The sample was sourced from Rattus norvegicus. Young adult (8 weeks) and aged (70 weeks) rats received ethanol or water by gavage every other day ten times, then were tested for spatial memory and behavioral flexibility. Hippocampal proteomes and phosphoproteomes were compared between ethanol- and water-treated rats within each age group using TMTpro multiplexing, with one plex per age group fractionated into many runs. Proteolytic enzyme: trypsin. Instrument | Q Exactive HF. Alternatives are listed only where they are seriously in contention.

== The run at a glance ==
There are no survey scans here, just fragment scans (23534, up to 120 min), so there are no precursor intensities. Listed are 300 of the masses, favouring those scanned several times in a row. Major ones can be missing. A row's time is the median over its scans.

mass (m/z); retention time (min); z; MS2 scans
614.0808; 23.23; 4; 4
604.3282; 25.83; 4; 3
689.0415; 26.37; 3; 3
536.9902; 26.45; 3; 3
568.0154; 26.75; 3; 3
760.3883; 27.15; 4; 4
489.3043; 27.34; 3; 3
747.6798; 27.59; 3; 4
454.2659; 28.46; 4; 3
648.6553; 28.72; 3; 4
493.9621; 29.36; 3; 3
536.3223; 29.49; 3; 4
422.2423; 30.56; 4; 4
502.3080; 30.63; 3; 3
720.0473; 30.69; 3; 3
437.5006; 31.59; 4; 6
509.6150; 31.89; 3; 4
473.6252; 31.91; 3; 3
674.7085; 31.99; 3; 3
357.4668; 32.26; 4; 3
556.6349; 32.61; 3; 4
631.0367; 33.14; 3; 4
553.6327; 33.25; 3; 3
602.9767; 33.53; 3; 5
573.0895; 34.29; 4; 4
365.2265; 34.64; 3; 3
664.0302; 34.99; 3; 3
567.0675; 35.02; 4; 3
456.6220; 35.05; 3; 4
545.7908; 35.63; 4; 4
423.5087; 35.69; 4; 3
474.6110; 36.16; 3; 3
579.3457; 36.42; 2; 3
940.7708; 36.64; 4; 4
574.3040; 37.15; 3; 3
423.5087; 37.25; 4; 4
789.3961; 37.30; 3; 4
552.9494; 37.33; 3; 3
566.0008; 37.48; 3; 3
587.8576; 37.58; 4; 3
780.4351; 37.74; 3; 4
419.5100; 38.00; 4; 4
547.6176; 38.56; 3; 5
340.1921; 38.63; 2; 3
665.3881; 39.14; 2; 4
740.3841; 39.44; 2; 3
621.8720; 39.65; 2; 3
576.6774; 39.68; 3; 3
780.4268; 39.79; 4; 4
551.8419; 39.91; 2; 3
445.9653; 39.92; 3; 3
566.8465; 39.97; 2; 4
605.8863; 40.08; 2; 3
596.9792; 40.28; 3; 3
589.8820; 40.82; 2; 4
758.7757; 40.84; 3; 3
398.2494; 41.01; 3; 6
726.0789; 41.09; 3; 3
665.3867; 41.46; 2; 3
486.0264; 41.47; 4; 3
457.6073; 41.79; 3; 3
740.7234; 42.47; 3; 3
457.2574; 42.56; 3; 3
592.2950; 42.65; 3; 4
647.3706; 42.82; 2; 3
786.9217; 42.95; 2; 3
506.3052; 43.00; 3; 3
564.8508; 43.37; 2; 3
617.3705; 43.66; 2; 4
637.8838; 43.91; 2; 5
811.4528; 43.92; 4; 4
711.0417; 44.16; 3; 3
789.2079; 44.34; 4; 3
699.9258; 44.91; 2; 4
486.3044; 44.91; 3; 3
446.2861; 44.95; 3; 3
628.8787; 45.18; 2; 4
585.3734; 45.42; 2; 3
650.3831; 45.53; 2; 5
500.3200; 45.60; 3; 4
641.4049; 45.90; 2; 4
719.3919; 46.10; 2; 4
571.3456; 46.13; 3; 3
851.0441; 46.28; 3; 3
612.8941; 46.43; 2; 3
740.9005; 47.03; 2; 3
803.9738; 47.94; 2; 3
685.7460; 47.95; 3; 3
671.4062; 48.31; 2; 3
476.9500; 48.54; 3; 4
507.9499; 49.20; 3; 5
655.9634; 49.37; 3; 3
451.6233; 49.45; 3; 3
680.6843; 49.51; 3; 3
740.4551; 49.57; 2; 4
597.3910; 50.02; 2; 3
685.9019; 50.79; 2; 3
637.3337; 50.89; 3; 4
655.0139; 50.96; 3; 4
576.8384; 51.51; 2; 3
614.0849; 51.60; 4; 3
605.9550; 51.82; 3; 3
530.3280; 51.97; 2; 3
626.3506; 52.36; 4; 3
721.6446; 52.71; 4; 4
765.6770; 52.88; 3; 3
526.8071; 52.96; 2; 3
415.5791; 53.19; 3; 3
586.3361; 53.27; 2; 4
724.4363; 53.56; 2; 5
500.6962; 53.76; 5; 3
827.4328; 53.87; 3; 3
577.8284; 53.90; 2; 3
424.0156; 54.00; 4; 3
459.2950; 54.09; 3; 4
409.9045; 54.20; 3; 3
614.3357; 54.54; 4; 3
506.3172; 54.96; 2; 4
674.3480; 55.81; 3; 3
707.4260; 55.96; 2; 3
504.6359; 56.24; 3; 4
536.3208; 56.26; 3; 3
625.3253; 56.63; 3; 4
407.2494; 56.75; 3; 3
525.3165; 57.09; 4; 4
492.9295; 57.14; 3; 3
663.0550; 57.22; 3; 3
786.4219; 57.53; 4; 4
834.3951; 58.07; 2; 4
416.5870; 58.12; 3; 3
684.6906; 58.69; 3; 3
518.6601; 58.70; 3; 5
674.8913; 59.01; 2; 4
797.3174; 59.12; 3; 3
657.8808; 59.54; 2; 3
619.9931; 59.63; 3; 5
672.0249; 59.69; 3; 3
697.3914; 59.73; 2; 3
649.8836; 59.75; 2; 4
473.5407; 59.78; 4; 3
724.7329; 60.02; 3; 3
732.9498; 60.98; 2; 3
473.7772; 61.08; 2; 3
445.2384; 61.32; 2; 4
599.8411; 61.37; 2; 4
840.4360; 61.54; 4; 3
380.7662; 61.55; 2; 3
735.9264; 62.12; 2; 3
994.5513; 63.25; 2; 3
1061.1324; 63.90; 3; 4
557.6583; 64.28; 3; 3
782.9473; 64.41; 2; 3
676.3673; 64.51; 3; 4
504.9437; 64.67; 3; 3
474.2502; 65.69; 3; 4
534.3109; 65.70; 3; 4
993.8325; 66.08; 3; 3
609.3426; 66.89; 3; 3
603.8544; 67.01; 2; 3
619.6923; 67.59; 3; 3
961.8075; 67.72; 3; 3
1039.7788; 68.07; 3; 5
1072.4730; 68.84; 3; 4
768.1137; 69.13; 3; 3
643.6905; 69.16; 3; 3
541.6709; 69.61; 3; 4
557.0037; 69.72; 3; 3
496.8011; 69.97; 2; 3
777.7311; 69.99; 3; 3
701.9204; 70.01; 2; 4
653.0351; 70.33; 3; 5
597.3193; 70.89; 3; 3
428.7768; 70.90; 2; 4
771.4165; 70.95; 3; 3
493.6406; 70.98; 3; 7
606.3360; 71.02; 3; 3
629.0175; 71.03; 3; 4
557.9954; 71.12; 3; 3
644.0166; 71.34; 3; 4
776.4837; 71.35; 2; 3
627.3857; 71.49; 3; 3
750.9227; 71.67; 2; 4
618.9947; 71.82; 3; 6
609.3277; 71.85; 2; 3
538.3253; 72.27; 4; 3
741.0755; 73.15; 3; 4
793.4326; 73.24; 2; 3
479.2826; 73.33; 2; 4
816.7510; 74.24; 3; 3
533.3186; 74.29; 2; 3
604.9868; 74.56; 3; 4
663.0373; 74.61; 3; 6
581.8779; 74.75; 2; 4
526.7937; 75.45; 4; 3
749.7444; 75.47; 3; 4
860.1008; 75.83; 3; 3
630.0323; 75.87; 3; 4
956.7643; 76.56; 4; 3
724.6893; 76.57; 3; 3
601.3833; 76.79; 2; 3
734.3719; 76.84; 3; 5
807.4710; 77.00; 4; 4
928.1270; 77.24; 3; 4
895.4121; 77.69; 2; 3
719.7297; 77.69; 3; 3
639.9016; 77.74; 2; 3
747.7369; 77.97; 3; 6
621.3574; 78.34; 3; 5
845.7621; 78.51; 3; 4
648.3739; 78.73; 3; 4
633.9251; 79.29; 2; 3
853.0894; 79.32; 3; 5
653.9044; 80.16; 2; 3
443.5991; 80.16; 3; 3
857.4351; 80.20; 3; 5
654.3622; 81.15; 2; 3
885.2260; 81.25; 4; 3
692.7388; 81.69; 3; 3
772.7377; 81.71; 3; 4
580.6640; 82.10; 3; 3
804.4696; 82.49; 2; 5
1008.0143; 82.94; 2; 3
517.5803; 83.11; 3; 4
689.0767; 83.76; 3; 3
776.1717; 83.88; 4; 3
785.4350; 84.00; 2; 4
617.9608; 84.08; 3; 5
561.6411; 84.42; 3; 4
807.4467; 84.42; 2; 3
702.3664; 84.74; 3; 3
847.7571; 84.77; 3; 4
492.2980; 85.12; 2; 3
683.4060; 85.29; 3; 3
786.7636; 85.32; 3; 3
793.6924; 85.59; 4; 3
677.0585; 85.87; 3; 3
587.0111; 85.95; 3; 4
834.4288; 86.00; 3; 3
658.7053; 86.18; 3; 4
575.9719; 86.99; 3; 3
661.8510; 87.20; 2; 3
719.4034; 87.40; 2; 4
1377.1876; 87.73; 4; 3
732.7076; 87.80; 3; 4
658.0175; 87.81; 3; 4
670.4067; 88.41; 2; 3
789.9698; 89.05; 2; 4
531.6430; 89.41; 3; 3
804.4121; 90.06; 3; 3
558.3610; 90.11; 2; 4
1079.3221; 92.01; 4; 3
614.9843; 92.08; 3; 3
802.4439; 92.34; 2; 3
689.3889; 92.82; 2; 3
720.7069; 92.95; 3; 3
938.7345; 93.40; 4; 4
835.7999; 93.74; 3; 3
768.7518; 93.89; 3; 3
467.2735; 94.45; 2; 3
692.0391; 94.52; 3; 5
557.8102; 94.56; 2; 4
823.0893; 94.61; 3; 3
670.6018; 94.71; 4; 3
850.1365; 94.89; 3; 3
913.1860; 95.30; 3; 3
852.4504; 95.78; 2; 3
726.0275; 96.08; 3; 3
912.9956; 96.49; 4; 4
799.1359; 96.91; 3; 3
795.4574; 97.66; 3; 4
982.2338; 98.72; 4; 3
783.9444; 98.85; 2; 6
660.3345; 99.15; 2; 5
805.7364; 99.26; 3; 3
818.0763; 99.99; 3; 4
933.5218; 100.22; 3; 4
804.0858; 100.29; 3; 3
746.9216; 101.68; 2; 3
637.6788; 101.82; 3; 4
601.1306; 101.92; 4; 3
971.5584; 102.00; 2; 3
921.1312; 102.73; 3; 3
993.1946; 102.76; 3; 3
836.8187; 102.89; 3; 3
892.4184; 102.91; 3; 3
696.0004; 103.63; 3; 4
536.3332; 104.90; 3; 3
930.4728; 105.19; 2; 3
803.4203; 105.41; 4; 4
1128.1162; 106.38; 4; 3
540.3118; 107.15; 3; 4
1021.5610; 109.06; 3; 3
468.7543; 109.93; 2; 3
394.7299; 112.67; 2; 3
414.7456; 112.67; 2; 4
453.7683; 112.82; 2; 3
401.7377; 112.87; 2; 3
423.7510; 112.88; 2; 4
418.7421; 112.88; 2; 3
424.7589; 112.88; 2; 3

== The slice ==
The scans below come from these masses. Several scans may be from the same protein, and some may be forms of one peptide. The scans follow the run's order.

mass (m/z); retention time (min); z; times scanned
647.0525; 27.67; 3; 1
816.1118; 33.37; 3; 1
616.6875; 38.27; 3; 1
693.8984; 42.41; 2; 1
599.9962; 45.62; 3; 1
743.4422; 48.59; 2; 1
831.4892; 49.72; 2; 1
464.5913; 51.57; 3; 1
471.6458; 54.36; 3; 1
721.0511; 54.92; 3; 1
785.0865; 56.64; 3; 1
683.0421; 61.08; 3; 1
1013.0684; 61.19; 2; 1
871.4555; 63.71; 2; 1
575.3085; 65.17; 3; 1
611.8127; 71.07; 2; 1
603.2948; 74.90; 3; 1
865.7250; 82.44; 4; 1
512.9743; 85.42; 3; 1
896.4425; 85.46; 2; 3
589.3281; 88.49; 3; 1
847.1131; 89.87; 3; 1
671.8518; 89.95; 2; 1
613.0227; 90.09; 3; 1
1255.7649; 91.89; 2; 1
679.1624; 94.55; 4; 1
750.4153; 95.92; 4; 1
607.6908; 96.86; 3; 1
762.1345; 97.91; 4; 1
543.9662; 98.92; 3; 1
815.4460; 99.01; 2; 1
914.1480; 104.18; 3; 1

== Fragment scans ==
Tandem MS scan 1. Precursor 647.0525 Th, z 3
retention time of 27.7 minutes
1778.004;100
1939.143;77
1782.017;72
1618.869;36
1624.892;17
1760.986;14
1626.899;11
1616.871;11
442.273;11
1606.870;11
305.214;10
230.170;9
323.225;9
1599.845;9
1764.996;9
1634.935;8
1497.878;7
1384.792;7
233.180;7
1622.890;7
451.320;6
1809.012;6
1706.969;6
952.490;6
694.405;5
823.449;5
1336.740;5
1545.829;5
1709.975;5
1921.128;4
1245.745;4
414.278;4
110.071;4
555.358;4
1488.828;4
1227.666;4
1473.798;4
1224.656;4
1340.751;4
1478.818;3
Assigned peaks:
1939.143 → precursor
442.273 → b1
305.214 → cleaved tag
1497.878 → y7
1384.792 → y6
451.320 → y1
952.490 → y5
694.405 → y3
823.449 → y4
1245.745 → b5
414.278 → a1
110.071 → imm(H)
555.358 → b2
1488.828 → b7
Interpretation: (+304.21)-HLK(+304.21)EENEK(+304.21)
Confidence: probable

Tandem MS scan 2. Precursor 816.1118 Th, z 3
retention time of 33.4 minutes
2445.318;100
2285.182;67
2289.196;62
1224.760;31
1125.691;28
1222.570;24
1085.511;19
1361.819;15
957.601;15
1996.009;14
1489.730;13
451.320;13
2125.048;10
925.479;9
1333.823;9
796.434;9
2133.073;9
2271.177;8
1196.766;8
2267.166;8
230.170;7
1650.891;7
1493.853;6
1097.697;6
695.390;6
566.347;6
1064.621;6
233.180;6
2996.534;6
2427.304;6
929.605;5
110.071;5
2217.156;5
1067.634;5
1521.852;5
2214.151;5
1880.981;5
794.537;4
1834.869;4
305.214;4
Assigned peaks:
1224.760 → b6
1125.691 → b5
1222.570 → y7
1085.511 → y6
1361.819 → b7
957.601 → b3
1996.009 → b12
1489.730 → y10
451.320 → y1
925.479 → y5
1333.823 → a7
796.434 → y4
1196.766 → a6
1650.891 → b9
1493.853 → a8
1097.697 → a5
695.390 → y3
566.347 → y2
929.605 → a3
110.071 → imm(H)
1521.852 → b8
1880.981 → b11
794.537 → b2
305.214 → cleaved tag
Interpretation: (+304.21)-GK(+304.21)YPAVHC(+57.02)ETEDK(+304.21)
Confidence: confident

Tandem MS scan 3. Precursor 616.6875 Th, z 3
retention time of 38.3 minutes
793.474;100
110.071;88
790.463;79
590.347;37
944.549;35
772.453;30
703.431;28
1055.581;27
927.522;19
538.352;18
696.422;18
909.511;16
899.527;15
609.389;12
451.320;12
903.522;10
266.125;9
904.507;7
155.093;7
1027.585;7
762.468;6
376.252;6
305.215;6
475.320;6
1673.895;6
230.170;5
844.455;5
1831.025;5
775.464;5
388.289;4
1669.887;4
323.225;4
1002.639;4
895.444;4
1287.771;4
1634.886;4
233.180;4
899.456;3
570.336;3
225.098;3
Assigned peaks:
793.474 → y5
110.071 → imm(H)
790.463 → b5
590.347 → b3
772.453 → b5-H2O
703.431 → b4
1055.581 → b7
927.522 → b6
538.352 → y2
696.422 → y4
909.511 → b6-H2O
899.527 → a6
609.389 → y3
451.320 → y1
903.522 → y6-H2O
266.125 → int HQ
904.507 → y6-NH3
1027.585 → a7
762.468 → a5
376.252 → b1
305.215 → cleaved tag
475.320 → b2
775.464 → y5-H2O
225.098 → int SH
Interpretation: (+304.21)-AVDLSHQPSASK(+304.21)
Confidence: confident

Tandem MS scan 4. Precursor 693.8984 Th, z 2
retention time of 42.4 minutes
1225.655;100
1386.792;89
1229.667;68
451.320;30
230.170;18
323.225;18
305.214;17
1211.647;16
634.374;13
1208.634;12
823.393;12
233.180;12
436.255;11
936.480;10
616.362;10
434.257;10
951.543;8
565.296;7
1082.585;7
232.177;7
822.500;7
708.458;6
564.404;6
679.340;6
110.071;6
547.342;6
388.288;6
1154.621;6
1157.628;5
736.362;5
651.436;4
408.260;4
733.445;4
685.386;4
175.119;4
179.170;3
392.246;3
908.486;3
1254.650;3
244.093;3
Assigned peaks:
1386.792 → precursor
451.320 → y1
305.214 → cleaved tag
823.393 → b5
436.255 → b1
936.480 → b6
951.543 → y6
565.296 → b2
822.500 → y5
708.458 → y4
564.404 → y2
679.340 → b3
736.362 → b4
651.436 → y3
408.260 → a1
685.386 → precursor-NH3++
908.486 → a6
Interpretation: (+304.21)-MENGSLK(+304.21)
Confidence: confident

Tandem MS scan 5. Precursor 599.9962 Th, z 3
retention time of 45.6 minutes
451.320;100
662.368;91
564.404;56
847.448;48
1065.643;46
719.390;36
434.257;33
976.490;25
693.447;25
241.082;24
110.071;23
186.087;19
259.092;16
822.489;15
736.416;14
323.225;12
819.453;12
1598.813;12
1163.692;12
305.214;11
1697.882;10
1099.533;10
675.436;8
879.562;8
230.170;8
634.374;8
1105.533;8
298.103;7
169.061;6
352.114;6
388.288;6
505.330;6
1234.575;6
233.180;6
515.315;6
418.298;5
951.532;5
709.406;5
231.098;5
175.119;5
Assigned peaks:
451.320 → y1
662.368 → b3
564.404 → y2
847.448 → b5
719.390 → b4
434.257 → b1
976.490 → b6
693.447 → y3
241.082 → int EE-H2O
186.087 → int GQ
259.092 → int EE
822.489 → y4
819.453 → a5
305.214 → cleaved tag
675.436 → y3-H2O
634.374 → a3
1105.533 → b7
505.330 → a2
1234.575 → b8
515.315 → b2-H2O
951.532 → y5
231.098 → int EE-CO
Interpretation: (+304.21)-EVEGQEEELK(+304.21)
Confidence: confident

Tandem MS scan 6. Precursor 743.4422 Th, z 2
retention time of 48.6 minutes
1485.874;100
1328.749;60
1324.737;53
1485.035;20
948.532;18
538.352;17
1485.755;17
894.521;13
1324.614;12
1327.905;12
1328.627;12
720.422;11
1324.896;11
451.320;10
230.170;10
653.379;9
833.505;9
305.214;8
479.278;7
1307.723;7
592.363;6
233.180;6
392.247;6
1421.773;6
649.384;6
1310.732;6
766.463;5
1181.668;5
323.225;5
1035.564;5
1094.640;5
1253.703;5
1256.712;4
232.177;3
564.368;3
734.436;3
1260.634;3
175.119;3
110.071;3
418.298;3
Assigned peaks:
1485.874 → precursor
948.532 → b7
538.352 → y2
894.521 → y6
720.422 → b5
451.320 → y1
653.379 → y3
833.505 → b6
305.214 → cleaved tag
479.278 → b2
592.363 → b3
392.247 → b1
649.384 → b4
766.463 → y4
1035.564 → b8
1094.640 → y8
564.368 → a3
734.436 → precursor-H2O++
Interpretation: (+304.21)-SSIGAIDSK(+304.21)
Confidence: confident

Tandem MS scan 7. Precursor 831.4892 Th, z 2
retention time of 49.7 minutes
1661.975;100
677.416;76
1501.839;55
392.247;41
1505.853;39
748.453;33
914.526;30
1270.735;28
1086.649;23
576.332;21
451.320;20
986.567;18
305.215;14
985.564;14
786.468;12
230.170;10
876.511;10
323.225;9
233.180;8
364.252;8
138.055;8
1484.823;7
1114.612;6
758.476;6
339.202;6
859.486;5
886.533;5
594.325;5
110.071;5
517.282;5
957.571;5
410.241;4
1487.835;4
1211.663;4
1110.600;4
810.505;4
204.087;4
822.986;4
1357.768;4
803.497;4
Assigned peaks:
1661.975 → precursor
677.416 → y3
392.247 → b1
748.453 → y4
914.526 → b6
1270.735 → y9
1086.649 → y7
576.332 → b3
451.320 → y1
305.215 → cleaved tag
985.564 → b7
786.468 → b5
876.511 → y5
364.252 → a1
758.476 → a5
339.202 → int PLQ
859.486 → y5-NH3
886.533 → a6
594.325 → int PSPLQA
957.571 → a7
410.241 → int PLQA
1211.663 → b9
Interpretation: (+304.21)-SPSPLQAPEK(+304.21)
Confidence: confident

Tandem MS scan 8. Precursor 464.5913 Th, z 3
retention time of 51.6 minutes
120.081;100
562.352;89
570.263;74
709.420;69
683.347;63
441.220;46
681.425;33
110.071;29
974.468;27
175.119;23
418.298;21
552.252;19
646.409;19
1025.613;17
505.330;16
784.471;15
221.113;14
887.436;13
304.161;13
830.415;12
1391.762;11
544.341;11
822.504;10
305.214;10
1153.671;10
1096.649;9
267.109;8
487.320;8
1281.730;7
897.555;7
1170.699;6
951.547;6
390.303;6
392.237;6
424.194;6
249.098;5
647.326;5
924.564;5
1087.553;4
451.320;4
Assigned peaks:
120.081 → imm(F)
562.352 → b3
570.263 → y4
709.420 → b4
683.347 → y5
441.220 → y3
681.425 → a4
110.071 → imm(H)
974.468 → y8
175.119 → y1
418.298 → b1
552.252 → y4-H2O
505.330 → b2
221.113 → y3++
887.436 → y7
304.161 → y2
830.415 → y6
1391.762 → precursor
544.341 → b3-H2O
822.504 → b5
305.214 → cleaved tag
267.109 → int EH
487.320 → b2-H2O
951.547 → b6
390.303 → a1
424.194 → y3-NH3
249.098 → int EH-H2O
Interpretation: (+304.21)-LSGFLEHER
Confidence: confident

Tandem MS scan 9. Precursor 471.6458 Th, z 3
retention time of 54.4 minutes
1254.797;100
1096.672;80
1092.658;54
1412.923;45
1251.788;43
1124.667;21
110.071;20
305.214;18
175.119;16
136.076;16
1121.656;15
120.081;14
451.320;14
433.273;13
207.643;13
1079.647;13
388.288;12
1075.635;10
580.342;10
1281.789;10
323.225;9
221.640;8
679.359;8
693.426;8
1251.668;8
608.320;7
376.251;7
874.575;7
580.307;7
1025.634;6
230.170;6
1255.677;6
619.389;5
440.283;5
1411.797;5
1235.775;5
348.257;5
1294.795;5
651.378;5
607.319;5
Assigned peaks:
1412.923 → precursor
305.214 → cleaved tag
175.119 → y1
120.081 → imm(F)
580.342 → b3
693.426 → b4
376.251 → b1
348.257 → a1
Interpretation: (+304.21)-AFGILK(+304.21)R
Confidence: probable

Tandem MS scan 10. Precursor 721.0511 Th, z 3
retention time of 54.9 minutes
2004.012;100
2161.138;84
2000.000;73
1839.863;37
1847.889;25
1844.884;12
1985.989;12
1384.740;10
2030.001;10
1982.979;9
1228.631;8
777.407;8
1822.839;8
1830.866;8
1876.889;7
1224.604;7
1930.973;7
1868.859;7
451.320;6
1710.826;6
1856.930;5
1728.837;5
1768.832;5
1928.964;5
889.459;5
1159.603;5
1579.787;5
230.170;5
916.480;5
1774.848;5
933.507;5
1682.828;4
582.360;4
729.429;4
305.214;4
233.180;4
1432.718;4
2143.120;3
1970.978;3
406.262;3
Assigned peaks:
2161.138 → precursor
1384.740 → y8
1228.631 → y7
777.407 → b4
451.320 → y1
1710.826 → b11
889.459 → y4
1159.603 → b7
1579.787 → b10
916.480 → b5-NH3
933.507 → b5
1682.828 → a11
582.360 → y2
729.429 → y3
305.214 → cleaved tag
1432.718 → b9
406.262 → b1
Interpretation: (+304.21)-TQQDRPEIC(+57.02)FMK(+304.21)
Confidence: probable

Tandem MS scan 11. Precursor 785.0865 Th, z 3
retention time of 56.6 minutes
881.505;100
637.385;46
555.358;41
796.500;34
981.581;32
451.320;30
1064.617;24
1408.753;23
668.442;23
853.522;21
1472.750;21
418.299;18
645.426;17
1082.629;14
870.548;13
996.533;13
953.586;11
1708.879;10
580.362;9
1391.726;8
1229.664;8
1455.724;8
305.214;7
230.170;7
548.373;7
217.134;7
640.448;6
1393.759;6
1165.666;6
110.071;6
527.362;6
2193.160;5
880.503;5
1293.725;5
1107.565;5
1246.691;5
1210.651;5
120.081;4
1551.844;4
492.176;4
Assigned peaks:
881.505 → y5
637.385 → y3
555.358 → b2
796.500 → b4
981.581 → b6
451.320 → y1
1064.617 → b7-H2O
1408.753 → b10-CH4SO
668.442 → b3
853.522 → b5
1472.750 → b10
418.299 → b1
1082.629 → b7
996.533 → y6
953.586 → a6
580.362 → y2
1229.664 → b8
1455.724 → b10-NH3
305.214 → cleaved tag
640.448 → a3
1165.666 → b8-CH4SO
110.071 → imm(H)
527.362 → a2
1293.725 → b9-CH4SO
1107.565 → y7-NH3
120.081 → imm(F)
492.176 → int TM(+15.99)QD
Interpretation: (+304.21)-LHLQGQTM(+15.99)QDPFGEK(+304.21)
Confidence: confident

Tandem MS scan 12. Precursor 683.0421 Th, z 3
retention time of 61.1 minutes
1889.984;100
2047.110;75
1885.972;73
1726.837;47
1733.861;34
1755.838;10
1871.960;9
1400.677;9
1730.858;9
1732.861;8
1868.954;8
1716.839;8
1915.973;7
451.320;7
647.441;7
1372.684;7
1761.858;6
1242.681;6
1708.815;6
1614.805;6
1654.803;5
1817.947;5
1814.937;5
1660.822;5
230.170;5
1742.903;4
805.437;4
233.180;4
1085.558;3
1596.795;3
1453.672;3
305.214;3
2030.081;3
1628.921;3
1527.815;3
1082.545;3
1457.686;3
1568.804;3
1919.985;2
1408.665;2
Assigned peaks: no ion series assigned
Interpretation: none found

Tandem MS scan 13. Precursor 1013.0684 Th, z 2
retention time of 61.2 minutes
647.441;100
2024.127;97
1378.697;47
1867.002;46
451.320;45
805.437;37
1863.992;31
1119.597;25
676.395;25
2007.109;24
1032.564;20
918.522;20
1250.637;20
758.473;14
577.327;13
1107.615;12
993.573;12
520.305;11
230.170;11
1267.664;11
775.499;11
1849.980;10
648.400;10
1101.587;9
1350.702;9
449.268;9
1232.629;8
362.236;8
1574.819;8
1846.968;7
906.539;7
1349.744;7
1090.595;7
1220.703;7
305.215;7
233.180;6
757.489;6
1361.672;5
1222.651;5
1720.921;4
Assigned peaks:
647.441 → y3
1378.697 → b11
451.320 → y1
805.437 → b6
1119.597 → b9
676.395 → b5
1032.564 → b8
918.522 → b7
1250.637 → b10
758.473 → y4-NH3
577.327 → b4
1107.615 → y7
993.573 → y6
520.305 → b3
775.499 → y4
648.400 → a5
1101.587 → b9-H2O
1350.702 → a11
449.268 → b2
1232.629 → b10-H2O
362.236 → b1
1574.819 → b13
906.539 → y5
1349.744 → y9
1090.595 → y7-NH3
1220.703 → y8
305.215 → cleaved tag
757.489 → y4-H2O
1361.672 → b11-NH3
Interpretation: (+304.21)-GSAGVELNSMQPVK(+304.21)
Confidence: confident

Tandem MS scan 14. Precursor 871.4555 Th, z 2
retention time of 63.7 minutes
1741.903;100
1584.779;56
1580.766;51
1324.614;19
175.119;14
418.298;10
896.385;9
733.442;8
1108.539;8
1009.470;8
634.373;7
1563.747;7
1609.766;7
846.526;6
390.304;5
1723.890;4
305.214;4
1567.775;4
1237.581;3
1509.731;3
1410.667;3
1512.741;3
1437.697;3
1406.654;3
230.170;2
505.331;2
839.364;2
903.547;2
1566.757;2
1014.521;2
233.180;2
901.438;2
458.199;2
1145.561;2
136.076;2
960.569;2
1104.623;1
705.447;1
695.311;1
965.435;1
Assigned peaks:
1741.903 → precursor
1324.614 → y13
175.119 → y1
418.298 → b1
896.385 → y9
733.442 → b4
1108.539 → y11
1009.470 → y10
634.373 → b3
846.526 → b5
390.304 → a1
305.214 → cleaved tag
1237.581 → y12
505.331 → b2
839.364 → y8
903.547 → b6
458.199 → y4-NH3
136.076 → imm(Y)
960.569 → b7
1104.623 → b9
705.447 → a4
695.311 → y6
Interpretation: (+304.21)-ISEVLGGSGYNADR
Confidence: confident

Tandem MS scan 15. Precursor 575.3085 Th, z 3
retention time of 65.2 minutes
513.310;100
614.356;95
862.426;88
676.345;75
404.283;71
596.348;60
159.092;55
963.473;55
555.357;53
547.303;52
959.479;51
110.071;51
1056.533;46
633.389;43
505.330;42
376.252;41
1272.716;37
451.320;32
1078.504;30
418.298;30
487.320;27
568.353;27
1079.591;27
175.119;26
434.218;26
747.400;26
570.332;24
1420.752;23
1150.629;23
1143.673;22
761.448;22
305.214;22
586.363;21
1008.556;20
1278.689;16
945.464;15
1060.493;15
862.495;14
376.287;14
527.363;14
Assigned peaks:
862.426 → y6
676.345 → y5
404.283 → b1
159.092 → imm(W)
963.473 → y7
547.303 → y4
633.389 → b3
505.330 → b2
487.320 → b2-H2O
175.119 → y1
434.218 → y3
761.448 → b4
305.214 → cleaved tag
945.464 → y7-H2O
862.495 → b5
376.287 → a1
Interpretation: (+304.21)-VTQQTWEIMQR
Confidence: confident

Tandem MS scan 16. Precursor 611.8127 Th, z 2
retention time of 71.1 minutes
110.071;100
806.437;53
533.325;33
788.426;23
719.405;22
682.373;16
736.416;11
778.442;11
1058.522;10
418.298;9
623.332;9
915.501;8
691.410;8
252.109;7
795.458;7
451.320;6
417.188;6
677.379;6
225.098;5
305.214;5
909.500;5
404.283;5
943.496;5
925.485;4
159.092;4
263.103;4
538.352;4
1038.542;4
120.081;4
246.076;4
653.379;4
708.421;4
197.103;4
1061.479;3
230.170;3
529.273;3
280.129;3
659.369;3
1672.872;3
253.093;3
Assigned peaks:
110.071 → imm(H)
806.437 → b4
533.325 → b2
788.426 → b4-H2O
719.405 → b3
778.442 → a4
418.298 → b1
915.501 → a5
691.410 → a3
252.109 → int HN
417.188 → y3
225.098 → int SH
305.214 → cleaved tag
943.496 → b5
925.485 → b5-H2O
159.092 → imm(W)
263.103 → y2-NH3
120.081 → imm(F)
197.103 → int SH-CO
529.273 → b6++
280.129 → y2
Interpretation: (+304.21)-LDWSHNF
Confidence: confident

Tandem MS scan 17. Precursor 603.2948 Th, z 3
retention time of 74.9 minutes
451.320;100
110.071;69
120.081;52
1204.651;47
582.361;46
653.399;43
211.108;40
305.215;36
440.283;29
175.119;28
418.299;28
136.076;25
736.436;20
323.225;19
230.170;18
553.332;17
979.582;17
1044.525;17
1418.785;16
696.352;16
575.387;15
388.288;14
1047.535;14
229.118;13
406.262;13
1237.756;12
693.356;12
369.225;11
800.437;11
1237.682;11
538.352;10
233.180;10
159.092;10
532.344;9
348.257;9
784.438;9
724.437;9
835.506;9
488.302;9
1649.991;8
Assigned peaks:
451.320 → y1
582.361 → y2
653.399 → y3
211.108 → b2-H2O
305.215 → cleaved tag
136.076 → imm(Y)
736.436 → y4-CH4SO
229.118 → b2
800.437 → y4
835.506 → y5-CH4SO
Interpretation: (+42.01)-SVMSYNGGAVM(+15.99)AMK(+304.21)
Confidence: possible
Lower-ranked matches: (+42.01)-SVM(+15.99)SYNGGAVMAMK(+304.21) (possible)
Same sequence; the site is what is uncertain.

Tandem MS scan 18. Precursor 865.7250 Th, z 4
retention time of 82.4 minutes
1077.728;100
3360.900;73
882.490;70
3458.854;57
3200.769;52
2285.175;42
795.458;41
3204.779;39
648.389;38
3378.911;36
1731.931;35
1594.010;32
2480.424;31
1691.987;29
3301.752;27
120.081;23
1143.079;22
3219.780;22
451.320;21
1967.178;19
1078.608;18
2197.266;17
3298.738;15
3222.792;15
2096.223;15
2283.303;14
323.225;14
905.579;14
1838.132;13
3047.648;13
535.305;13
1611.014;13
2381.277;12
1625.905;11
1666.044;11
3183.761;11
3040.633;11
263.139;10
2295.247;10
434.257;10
Assigned peaks:
1077.728 → y4
882.490 → b5
2285.175 → b18-H3PO4
795.458 → b4
648.389 → b3
1594.010 → y9-H3PO4
2480.424 → y17-H3PO4
1691.987 → y9
120.081 → imm(F)
451.320 → y1
1967.178 → y12-H3PO4
1078.608 → b7
2197.266 → y14-H3PO4
2096.223 → y13-H3PO4
1838.132 → y11-H3PO4
535.305 → b2
2295.247 → y14
434.257 → b1
Interpretation: (+304.21)-ETLFSPVSTEEMLPRPPS(+79.97)PPK(+304.21)K(+304.21)
Confidence: probable

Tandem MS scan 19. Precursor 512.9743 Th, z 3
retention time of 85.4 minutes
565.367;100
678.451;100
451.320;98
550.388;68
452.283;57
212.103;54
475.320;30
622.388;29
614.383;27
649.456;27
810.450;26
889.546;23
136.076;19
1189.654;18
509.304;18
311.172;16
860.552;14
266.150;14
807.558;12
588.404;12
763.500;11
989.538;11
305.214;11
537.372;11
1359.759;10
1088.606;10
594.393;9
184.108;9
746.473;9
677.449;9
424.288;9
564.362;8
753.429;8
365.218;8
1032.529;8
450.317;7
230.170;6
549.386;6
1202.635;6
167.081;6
Assigned peaks:
451.320 → y1
452.283 → b1
622.388 → b3
614.383 → y2
810.450 → b5
136.076 → imm(Y)
509.304 → b2
305.214 → cleaved tag
594.393 → a3
424.288 → a1
753.429 → b4
Interpretation: (+304.21)-FGIMGLYK(+304.21)
Confidence: confident

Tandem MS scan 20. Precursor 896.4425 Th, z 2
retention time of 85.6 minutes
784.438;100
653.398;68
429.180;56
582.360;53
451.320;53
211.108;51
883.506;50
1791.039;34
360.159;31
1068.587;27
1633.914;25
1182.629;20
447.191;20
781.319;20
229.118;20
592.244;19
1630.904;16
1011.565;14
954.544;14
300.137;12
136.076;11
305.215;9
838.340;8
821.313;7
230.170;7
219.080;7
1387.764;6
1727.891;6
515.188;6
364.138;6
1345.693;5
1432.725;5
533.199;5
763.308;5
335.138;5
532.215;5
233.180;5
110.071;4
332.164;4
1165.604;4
Assigned peaks:
784.438 → y4
653.398 → y3
429.180 → b4-H2O
582.360 → y2
451.320 → y1
211.108 → b2-H2O
883.506 → y5
360.159 → b3
1068.587 → y8
1182.629 → y9
447.191 → b4
781.319 → b7
229.118 → b2
592.244 → b5-H2O
1011.565 → y7
954.544 → y6
136.076 → imm(Y)
305.215 → cleaved tag
838.340 → b8
821.313 → b8-NH3
219.080 → int MS
1345.693 → y10
1432.725 → y11
763.308 → b7-H2O
335.138 → int YNG
332.164 → a3
1165.604 → y9-NH3
Interpretation: (+42.01)-SVMSYNGGAVMAMK(+304.21)
Confidence: confident

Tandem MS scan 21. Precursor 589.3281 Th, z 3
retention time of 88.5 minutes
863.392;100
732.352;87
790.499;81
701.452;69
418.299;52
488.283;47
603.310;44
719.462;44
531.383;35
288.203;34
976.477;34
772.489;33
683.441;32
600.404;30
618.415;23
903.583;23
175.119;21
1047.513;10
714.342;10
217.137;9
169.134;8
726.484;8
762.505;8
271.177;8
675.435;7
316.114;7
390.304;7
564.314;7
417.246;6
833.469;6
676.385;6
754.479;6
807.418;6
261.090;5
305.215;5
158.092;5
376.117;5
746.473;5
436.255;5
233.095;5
Assigned peaks:
863.392 → y7
732.352 → y6
790.499 → b5
701.452 → b4-H2O
418.299 → b1
488.283 → y4
603.310 → y5
719.462 → b4
531.383 → b2
288.203 → y2
976.477 → y8
772.489 → b5-H2O
600.404 → b3-H2O
618.415 → b3
903.583 → b6
175.119 → y1
1047.513 → y9
714.342 → y6-H2O
762.505 → a5
271.177 → y2-NH3
316.114 → int EDA
390.304 → a1
417.246 → y3
261.090 → int ME
305.215 → cleaved tag
158.092 → y1-NH3
376.117 → int MED
233.095 → int ME-CO
Interpretation: (+304.21)-LLSTALMEDAEIR
Confidence: confident

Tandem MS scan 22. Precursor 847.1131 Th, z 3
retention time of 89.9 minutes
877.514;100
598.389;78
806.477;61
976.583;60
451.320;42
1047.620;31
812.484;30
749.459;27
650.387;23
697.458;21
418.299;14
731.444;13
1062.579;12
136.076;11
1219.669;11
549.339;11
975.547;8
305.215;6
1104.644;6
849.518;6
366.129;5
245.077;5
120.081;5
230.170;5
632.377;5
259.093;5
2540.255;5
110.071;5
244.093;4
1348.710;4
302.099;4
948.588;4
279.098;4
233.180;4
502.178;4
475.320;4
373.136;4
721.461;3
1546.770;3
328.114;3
Assigned peaks: no ion series assigned
Interpretation: unidentified

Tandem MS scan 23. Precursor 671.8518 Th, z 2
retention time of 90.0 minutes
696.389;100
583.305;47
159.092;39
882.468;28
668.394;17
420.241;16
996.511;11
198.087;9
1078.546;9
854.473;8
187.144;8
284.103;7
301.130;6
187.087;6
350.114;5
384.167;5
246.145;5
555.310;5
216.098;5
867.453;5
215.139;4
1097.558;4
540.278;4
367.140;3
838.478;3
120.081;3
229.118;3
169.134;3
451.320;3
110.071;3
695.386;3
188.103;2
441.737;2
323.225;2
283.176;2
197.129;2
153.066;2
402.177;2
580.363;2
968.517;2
Assigned peaks:
696.389 → b3
583.305 → b2
159.092 → imm(W)
882.468 → b4
668.394 → a3
420.241 → b1
996.511 → b5
198.087 → int NT-H2O
854.473 → a4
187.144 → int TL-CO
301.130 → int WN
384.167 → int WNT-H2O
246.145 → y2
555.310 → a2
216.098 → int NT
215.139 → int TL
1097.558 → b6
229.118 → y2-NH3
188.103 → int NT-CO
197.129 → int TL-H2O
402.177 → int WNT
968.517 → a5
Interpretation: (+304.21)-DYIWNTLN
Confidence: confident

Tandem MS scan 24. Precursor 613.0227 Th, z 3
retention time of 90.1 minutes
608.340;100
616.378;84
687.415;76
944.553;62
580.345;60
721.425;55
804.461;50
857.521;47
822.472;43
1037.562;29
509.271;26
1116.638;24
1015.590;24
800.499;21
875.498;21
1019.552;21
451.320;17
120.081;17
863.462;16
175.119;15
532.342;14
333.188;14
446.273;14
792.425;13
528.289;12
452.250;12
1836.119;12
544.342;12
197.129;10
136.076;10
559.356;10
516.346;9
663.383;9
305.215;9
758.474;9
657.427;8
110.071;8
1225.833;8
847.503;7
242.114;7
Assigned peaks:
608.340 → b3
616.378 → y6
687.415 → y7
944.553 → y10
580.345 → a3
721.425 → b4
804.461 → b5-H2O
857.521 → y9
822.472 → b5
1037.562 → b8
509.271 → b2
1116.638 → y12
1015.590 → y11
800.499 → y8
875.498 → b6-H2O
1019.552 → b8-H2O
175.119 → y1
333.188 → y3
446.273 → y4
452.250 → b1
544.342 → b3-CH4SO
559.356 → y5
305.215 → cleaved tag
758.474 → b5-CH4SO
657.427 → b4-CH4SO
Interpretation: (+304.21)-M(+15.99)GVITASGLAGLLSAR
Confidence: confident

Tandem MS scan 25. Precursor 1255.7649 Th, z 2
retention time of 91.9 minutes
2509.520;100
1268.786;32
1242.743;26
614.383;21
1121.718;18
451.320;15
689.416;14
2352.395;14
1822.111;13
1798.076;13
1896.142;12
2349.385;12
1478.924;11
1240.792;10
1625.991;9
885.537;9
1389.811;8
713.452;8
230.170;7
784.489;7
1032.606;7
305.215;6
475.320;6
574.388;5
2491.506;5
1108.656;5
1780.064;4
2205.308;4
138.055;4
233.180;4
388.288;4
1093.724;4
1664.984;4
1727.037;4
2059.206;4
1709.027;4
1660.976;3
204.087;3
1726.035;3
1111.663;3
Assigned peaks:
1268.786 → b6
1242.743 → y8
614.383 → y2
1121.718 → b5
451.320 → y1
689.416 → b4
1822.111 → y10
1798.076 → b11
1478.924 → b8
1240.792 → a6
1625.991 → b9
885.537 → y5
1389.811 → y9
713.452 → y3
784.489 → y4
1032.606 → y6
305.215 → cleaved tag
475.320 → b2
574.388 → b3
1780.064 → b11-H2O
1093.724 → a5
1727.037 → b10
1709.027 → b10-H2O
Interpretation: (+304.21)-GLVDK(+304.21)FPLFTAVYK(+304.21)
Confidence: confident

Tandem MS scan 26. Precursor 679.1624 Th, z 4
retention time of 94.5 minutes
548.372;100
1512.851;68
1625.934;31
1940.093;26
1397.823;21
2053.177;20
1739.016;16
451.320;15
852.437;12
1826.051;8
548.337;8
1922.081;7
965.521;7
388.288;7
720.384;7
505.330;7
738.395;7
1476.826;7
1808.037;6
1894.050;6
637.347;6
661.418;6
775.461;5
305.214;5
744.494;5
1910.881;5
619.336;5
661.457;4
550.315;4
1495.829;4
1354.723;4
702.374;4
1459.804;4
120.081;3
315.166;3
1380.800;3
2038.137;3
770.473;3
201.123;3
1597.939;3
Assigned peaks:
548.372 → y2
1512.851 → b9
1625.934 → b10
1940.093 → b13
1397.823 → b8
2053.177 → b14
1739.016 → b11
451.320 → y1
852.437 → b6
1826.051 → b12
548.337 → int K(+304.21)D
1922.081 → b13-H2O
965.521 → b7
720.384 → b5-H2O
738.395 → b5
1808.037 → b12-H2O
637.347 → b4
661.418 → int LK(+304.21)D
775.461 → int NLK(+304.21)D
305.214 → cleaved tag
619.336 → b4-H2O
661.457 → y3
550.315 → b3
1495.829 → b9-NH3
315.166 → int LSN
1380.800 → b8-NH3
201.123 → int LS
1597.939 → a10
Interpretation: (+304.21)-SASSTNLK(+304.21)DILSNLIPK(+304.21)
Confidence: confident

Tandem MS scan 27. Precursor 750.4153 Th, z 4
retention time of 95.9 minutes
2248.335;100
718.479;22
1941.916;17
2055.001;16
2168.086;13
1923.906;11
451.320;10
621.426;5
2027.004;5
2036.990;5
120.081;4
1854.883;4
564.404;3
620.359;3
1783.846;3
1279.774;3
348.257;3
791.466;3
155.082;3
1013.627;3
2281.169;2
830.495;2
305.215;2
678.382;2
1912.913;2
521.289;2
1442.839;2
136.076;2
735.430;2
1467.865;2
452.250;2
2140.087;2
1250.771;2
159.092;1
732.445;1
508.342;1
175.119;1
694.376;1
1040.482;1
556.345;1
Assigned peaks:
718.479 → y4
1941.916 → b14
2055.001 → b15
2168.086 → b16
1923.906 → b14-H2O
451.320 → y1
621.426 → y3
2027.004 → a15
2036.990 → b15-H2O
120.081 → imm(F)
1854.883 → b13
564.404 → y2
1783.846 → b12
155.082 → int PG
2281.169 → b17
305.215 → cleaved tag
521.289 → b2
2140.087 → a16
159.092 → imm(W)
Interpretation: (+304.21)-TDLTWEEERDFGASLLLPGLK(+304.21)
Confidence: confident

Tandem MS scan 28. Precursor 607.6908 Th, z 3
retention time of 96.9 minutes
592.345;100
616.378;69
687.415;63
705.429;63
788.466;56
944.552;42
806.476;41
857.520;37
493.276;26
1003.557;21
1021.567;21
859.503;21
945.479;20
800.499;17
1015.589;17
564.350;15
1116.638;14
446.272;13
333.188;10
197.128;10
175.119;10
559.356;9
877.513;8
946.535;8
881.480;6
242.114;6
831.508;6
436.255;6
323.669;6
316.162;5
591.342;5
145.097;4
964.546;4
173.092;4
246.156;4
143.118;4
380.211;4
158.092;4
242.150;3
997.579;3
Compared with scan 24, the neutral mass is about 16.00 Da lighter. Recurring here: that scan's y5, y6, y7, y8, y9, y10, y11 and y12. Moved by the same mass: that scan's b1 to 436.255, b2 to 493.276, b3 to 592.345, b4 to 705.429, b5 to 806.476.
Assigned peaks:
592.345 → b3
616.378 → y6
687.415 → y7
705.429 → b4
788.466 → b5-H2O
944.552 → y10
806.476 → b5
857.520 → y9
493.276 → b2
1003.557 → b8-H2O
1021.567 → b8
859.503 → b6-H2O
800.499 → y8
1015.589 → y11
564.350 → a3
1116.638 → y12
446.272 → y4
333.188 → y3
175.119 → y1
559.356 → y5
877.513 → b6
946.535 → b7-H2O
436.255 → b1
316.162 → y3-NH3
145.097 → int TA-CO
964.546 → b7
173.092 → int TA
246.156 → y2
158.092 → y1-NH3
242.150 → int GLA
997.579 → y11-H2O
Interpretation: (+304.21)-MGVITASGLAGLLSAR
Confidence: confident

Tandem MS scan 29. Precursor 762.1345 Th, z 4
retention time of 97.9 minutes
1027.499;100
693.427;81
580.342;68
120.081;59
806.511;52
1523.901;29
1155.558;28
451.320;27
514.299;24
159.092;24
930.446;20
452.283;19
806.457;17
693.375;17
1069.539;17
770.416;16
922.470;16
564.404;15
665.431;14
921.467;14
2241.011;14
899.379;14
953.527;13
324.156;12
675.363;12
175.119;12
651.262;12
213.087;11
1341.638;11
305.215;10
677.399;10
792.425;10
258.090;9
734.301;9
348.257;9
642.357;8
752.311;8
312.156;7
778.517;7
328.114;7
Assigned peaks:
1027.499 → y8
693.427 → b3
580.342 → b2
120.081 → imm(F)
806.511 → b4
1155.558 → y10
514.299 → y4
159.092 → imm(W)
930.446 → y7
452.283 → b1
770.416 → y6
665.431 → a3
324.156 → int PPE
175.119 → y1
651.262 → int PPEPDD
213.087 → int PD
1341.638 → y11
305.215 → cleaved tag
258.090 → int PC(+57.02)
642.357 → y5
778.517 → a4
328.114 → int PDD
Interpretation: (+304.21)-FQLLPPEPDDTFWGAPC(+57.02)QQPLER
Confidence: confident

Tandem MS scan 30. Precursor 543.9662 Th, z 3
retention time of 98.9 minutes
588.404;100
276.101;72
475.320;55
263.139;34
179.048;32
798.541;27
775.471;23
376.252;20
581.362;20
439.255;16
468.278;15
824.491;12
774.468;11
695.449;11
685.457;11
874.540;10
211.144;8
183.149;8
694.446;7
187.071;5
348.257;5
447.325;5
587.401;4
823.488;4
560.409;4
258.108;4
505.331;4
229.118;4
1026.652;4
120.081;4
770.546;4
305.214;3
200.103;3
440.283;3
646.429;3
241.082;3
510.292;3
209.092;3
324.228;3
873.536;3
Assigned peaks:
588.404 → b3
276.101 → y2
475.320 → b2
179.048 → y1
798.541 → b5
376.252 → b1
439.255 → int PLLD
685.457 → b4
211.144 → int LP
183.149 → int LP-CO
187.071 → int DA
348.257 → a1
447.325 → a2
560.409 → a3
258.108 → int QE
229.118 → int LD
1026.652 → b7
770.546 → a5
305.214 → cleaved tag
200.103 → int AQ
510.292 → int PLLDA
324.228 → int LPL
Interpretation: (+304.21)-AVLPLLDAQEPC(+57.02)
Confidence: confident

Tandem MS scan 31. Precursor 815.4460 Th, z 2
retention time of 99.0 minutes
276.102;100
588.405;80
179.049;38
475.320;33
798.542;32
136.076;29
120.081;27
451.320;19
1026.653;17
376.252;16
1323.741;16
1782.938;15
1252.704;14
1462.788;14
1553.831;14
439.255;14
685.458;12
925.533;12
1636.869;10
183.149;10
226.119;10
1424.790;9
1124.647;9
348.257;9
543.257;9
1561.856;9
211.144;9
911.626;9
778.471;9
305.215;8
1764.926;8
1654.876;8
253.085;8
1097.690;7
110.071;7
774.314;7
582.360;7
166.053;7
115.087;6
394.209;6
Same neutral mass as scan 30, in a different charge state and at about the same time. Shared peaks include that scan's b1, b2, b3, b4, b5, b7, y1 and y2.
Assigned peaks:
276.102 → y2
588.405 → b3
179.049 → y1
475.320 → b2
798.542 → b5
1026.653 → b7
376.252 → b1
439.255 → int PLLD
685.458 → b4
183.149 → int LP-CO
348.257 → a1
211.144 → int LP
911.626 → b6
305.215 → cleaved tag
1097.690 → b8
Interpretation: (+304.21)-AVLPLLDAQEPC(+57.02)
Confidence: confident

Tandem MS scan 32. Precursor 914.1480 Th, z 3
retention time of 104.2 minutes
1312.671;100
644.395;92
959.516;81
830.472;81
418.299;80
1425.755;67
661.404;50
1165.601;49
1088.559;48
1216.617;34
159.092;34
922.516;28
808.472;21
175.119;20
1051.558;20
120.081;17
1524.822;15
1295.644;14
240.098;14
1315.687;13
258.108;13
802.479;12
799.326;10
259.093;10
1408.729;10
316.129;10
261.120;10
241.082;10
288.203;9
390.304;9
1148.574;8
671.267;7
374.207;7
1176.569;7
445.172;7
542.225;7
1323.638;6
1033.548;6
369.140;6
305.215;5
Assigned peaks:
1312.671 → y10
644.395 → b3
959.516 → b5
830.472 → b4
418.299 → b1
1425.755 → y11
661.404 → y5
1165.601 → y9
1088.559 → b6
1216.617 → b7
159.092 → imm(W)
922.516 → y7
808.472 → y6
175.119 → y1
1051.558 → y8
120.081 → imm(F)
1524.822 → y12
1295.644 → y10-NH3
240.098 → int EQ-H2O
1315.687 → b8
258.108 → int EQ
802.479 → a4
799.326 → int PEWEEQ
259.093 → int EE
1408.729 → y11-NH3
316.129 → int EW
241.082 → int EE-H2O
288.203 → y2
390.304 → a1
1148.574 → y9-NH3
671.267 → int PEWEE
374.207 → int PYL
445.172 → int EWE
542.225 → int PEWE
1033.548 → y8-H2O
305.215 → cleaved tag
Interpretation: (+304.21)-LPEWEEQVIFNENFPYLLR
Confidence: confident

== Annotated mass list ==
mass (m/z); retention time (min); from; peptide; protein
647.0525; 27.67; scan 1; (+304.21)-HLK(+304.21)EENEK(+304.21); Specc1
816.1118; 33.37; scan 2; (+304.21)-GK(+304.21)YPAVHC(+57.02)ETEDK(+304.21); Slc15a2
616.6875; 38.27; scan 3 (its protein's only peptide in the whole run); (+304.21)-AVDLSHQPSASK(+304.21); Nos1 (rests on one peptide)
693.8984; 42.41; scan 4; (+304.21)-MENGSLK(+304.21); Specc1
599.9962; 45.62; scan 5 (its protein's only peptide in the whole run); (+304.21)-EVEGQEEELK(+304.21); Cracd (rests on one peptide)
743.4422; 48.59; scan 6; (+304.21)-SSIGAIDSK(+304.21); Cs
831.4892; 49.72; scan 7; (+304.21)-SPSPLQAPEK(+304.21); Efr3b
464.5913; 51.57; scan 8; (+304.21)-LSGFLEHER; Specc1
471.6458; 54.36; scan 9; (+304.21)-AFGILK(+304.21)R; Fh
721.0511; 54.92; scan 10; (+304.21)-TQQDRPEIC(+57.02)FMK(+304.21); Atp2c1
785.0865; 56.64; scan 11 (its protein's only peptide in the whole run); (+304.21)-LHLQGQTM(+15.99)QDPFGEK(+304.21); Ube2z (rests on one peptide)
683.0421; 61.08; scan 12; not assigned; -
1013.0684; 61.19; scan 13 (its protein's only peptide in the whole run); (+304.21)-GSAGVELNSMQPVK(+304.21); Slc2a3 (rests on one peptide)
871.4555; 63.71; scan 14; (+304.21)-ISEVLGGSGYNADR; Efr3b
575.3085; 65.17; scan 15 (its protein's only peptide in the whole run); (+304.21)-VTQQTWEIMQR; Gsdmd (rests on one peptide)
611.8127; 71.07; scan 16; (+304.21)-LDWSHNF; Cs
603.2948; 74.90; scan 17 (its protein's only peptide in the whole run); (+42.01)-SVMSYNGGAVM(+15.99)AMK(+304.21) (site uncertain); Psmb3 (rests on one peptide)
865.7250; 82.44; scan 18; (+304.21)-ETLFSPVSTEEMLPRPPS(+79.97)PPK(+304.21)K(+304.21); Slc15a2
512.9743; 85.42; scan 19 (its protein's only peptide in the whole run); (+304.21)-FGIMGLYK(+304.21); Slc25a17 (rests on one peptide)
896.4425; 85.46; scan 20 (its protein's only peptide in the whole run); (+42.01)-SVMSYNGGAVMAMK(+304.21); Psmb3 (rests on one peptide)
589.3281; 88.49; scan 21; (+304.21)-LLSTALMEDAEIR; Efr3b
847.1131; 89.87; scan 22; not assigned; -
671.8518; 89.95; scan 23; (+304.21)-DYIWNTLN; Cs
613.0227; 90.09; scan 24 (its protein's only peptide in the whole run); (+304.21)-M(+15.99)GVITASGLAGLLSAR; Apool (rests on one peptide)
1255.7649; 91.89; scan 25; (+304.21)-GLVDK(+304.21)FPLFTAVYK(+304.21); Gpd1
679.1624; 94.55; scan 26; (+304.21)-SASSTNLK(+304.21)DILSNLIPK(+304.21); Cs
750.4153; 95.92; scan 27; (+304.21)-TDLTWEEERDFGASLLLPGLK(+304.21); Mrps27
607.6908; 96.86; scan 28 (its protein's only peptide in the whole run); (+304.21)-MGVITASGLAGLLSAR; Apool (rests on one peptide)
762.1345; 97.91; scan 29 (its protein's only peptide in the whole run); (+304.21)-FQLLPPEPDDTFWGAPC(+57.02)QQPLER; Tmem198 (rests on one peptide)
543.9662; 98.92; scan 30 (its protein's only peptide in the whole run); (+304.21)-AVLPLLDAQEPC(+57.02); Twf2 (rests on one peptide)
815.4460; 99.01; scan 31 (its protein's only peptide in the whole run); (+304.21)-AVLPLLDAQEPC(+57.02); Twf2 (rests on one peptide)
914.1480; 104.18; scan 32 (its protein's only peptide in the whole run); (+304.21)-LPEWEEQVIFNENFPYLLR; Ahi1 (rests on one peptide)

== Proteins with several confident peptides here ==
- Scans 1, 4 and 8: 3 peptides of Sperm antigen with calponin homology and coiled-coil domains 1 (Specc1, A0A0G2K5D7). These scans cover residues 510-526 and 548-554 of its 1058 residues.
- Scans 2 and 18: 2 peptides of Solute carrier family 15 member 2 (Slc15a2, Q63424). These scans cover residues 11-32 and 554-566 of its 729 residues.
- Scans 6, 16, 23 and 26: 4 peptides of Citrate synthase, mitochondrial (Cs, Q8VHF5). These scans cover residues 27-43, 225-240 and 330-337 of its 466 residues.
- Scans 7, 14 and 21: 3 peptides of EFR3 homolog B (Efr3b, A0A8I5ZM57). These scans cover residues 214-223, 459-471 and 660-673 of its 817 residues.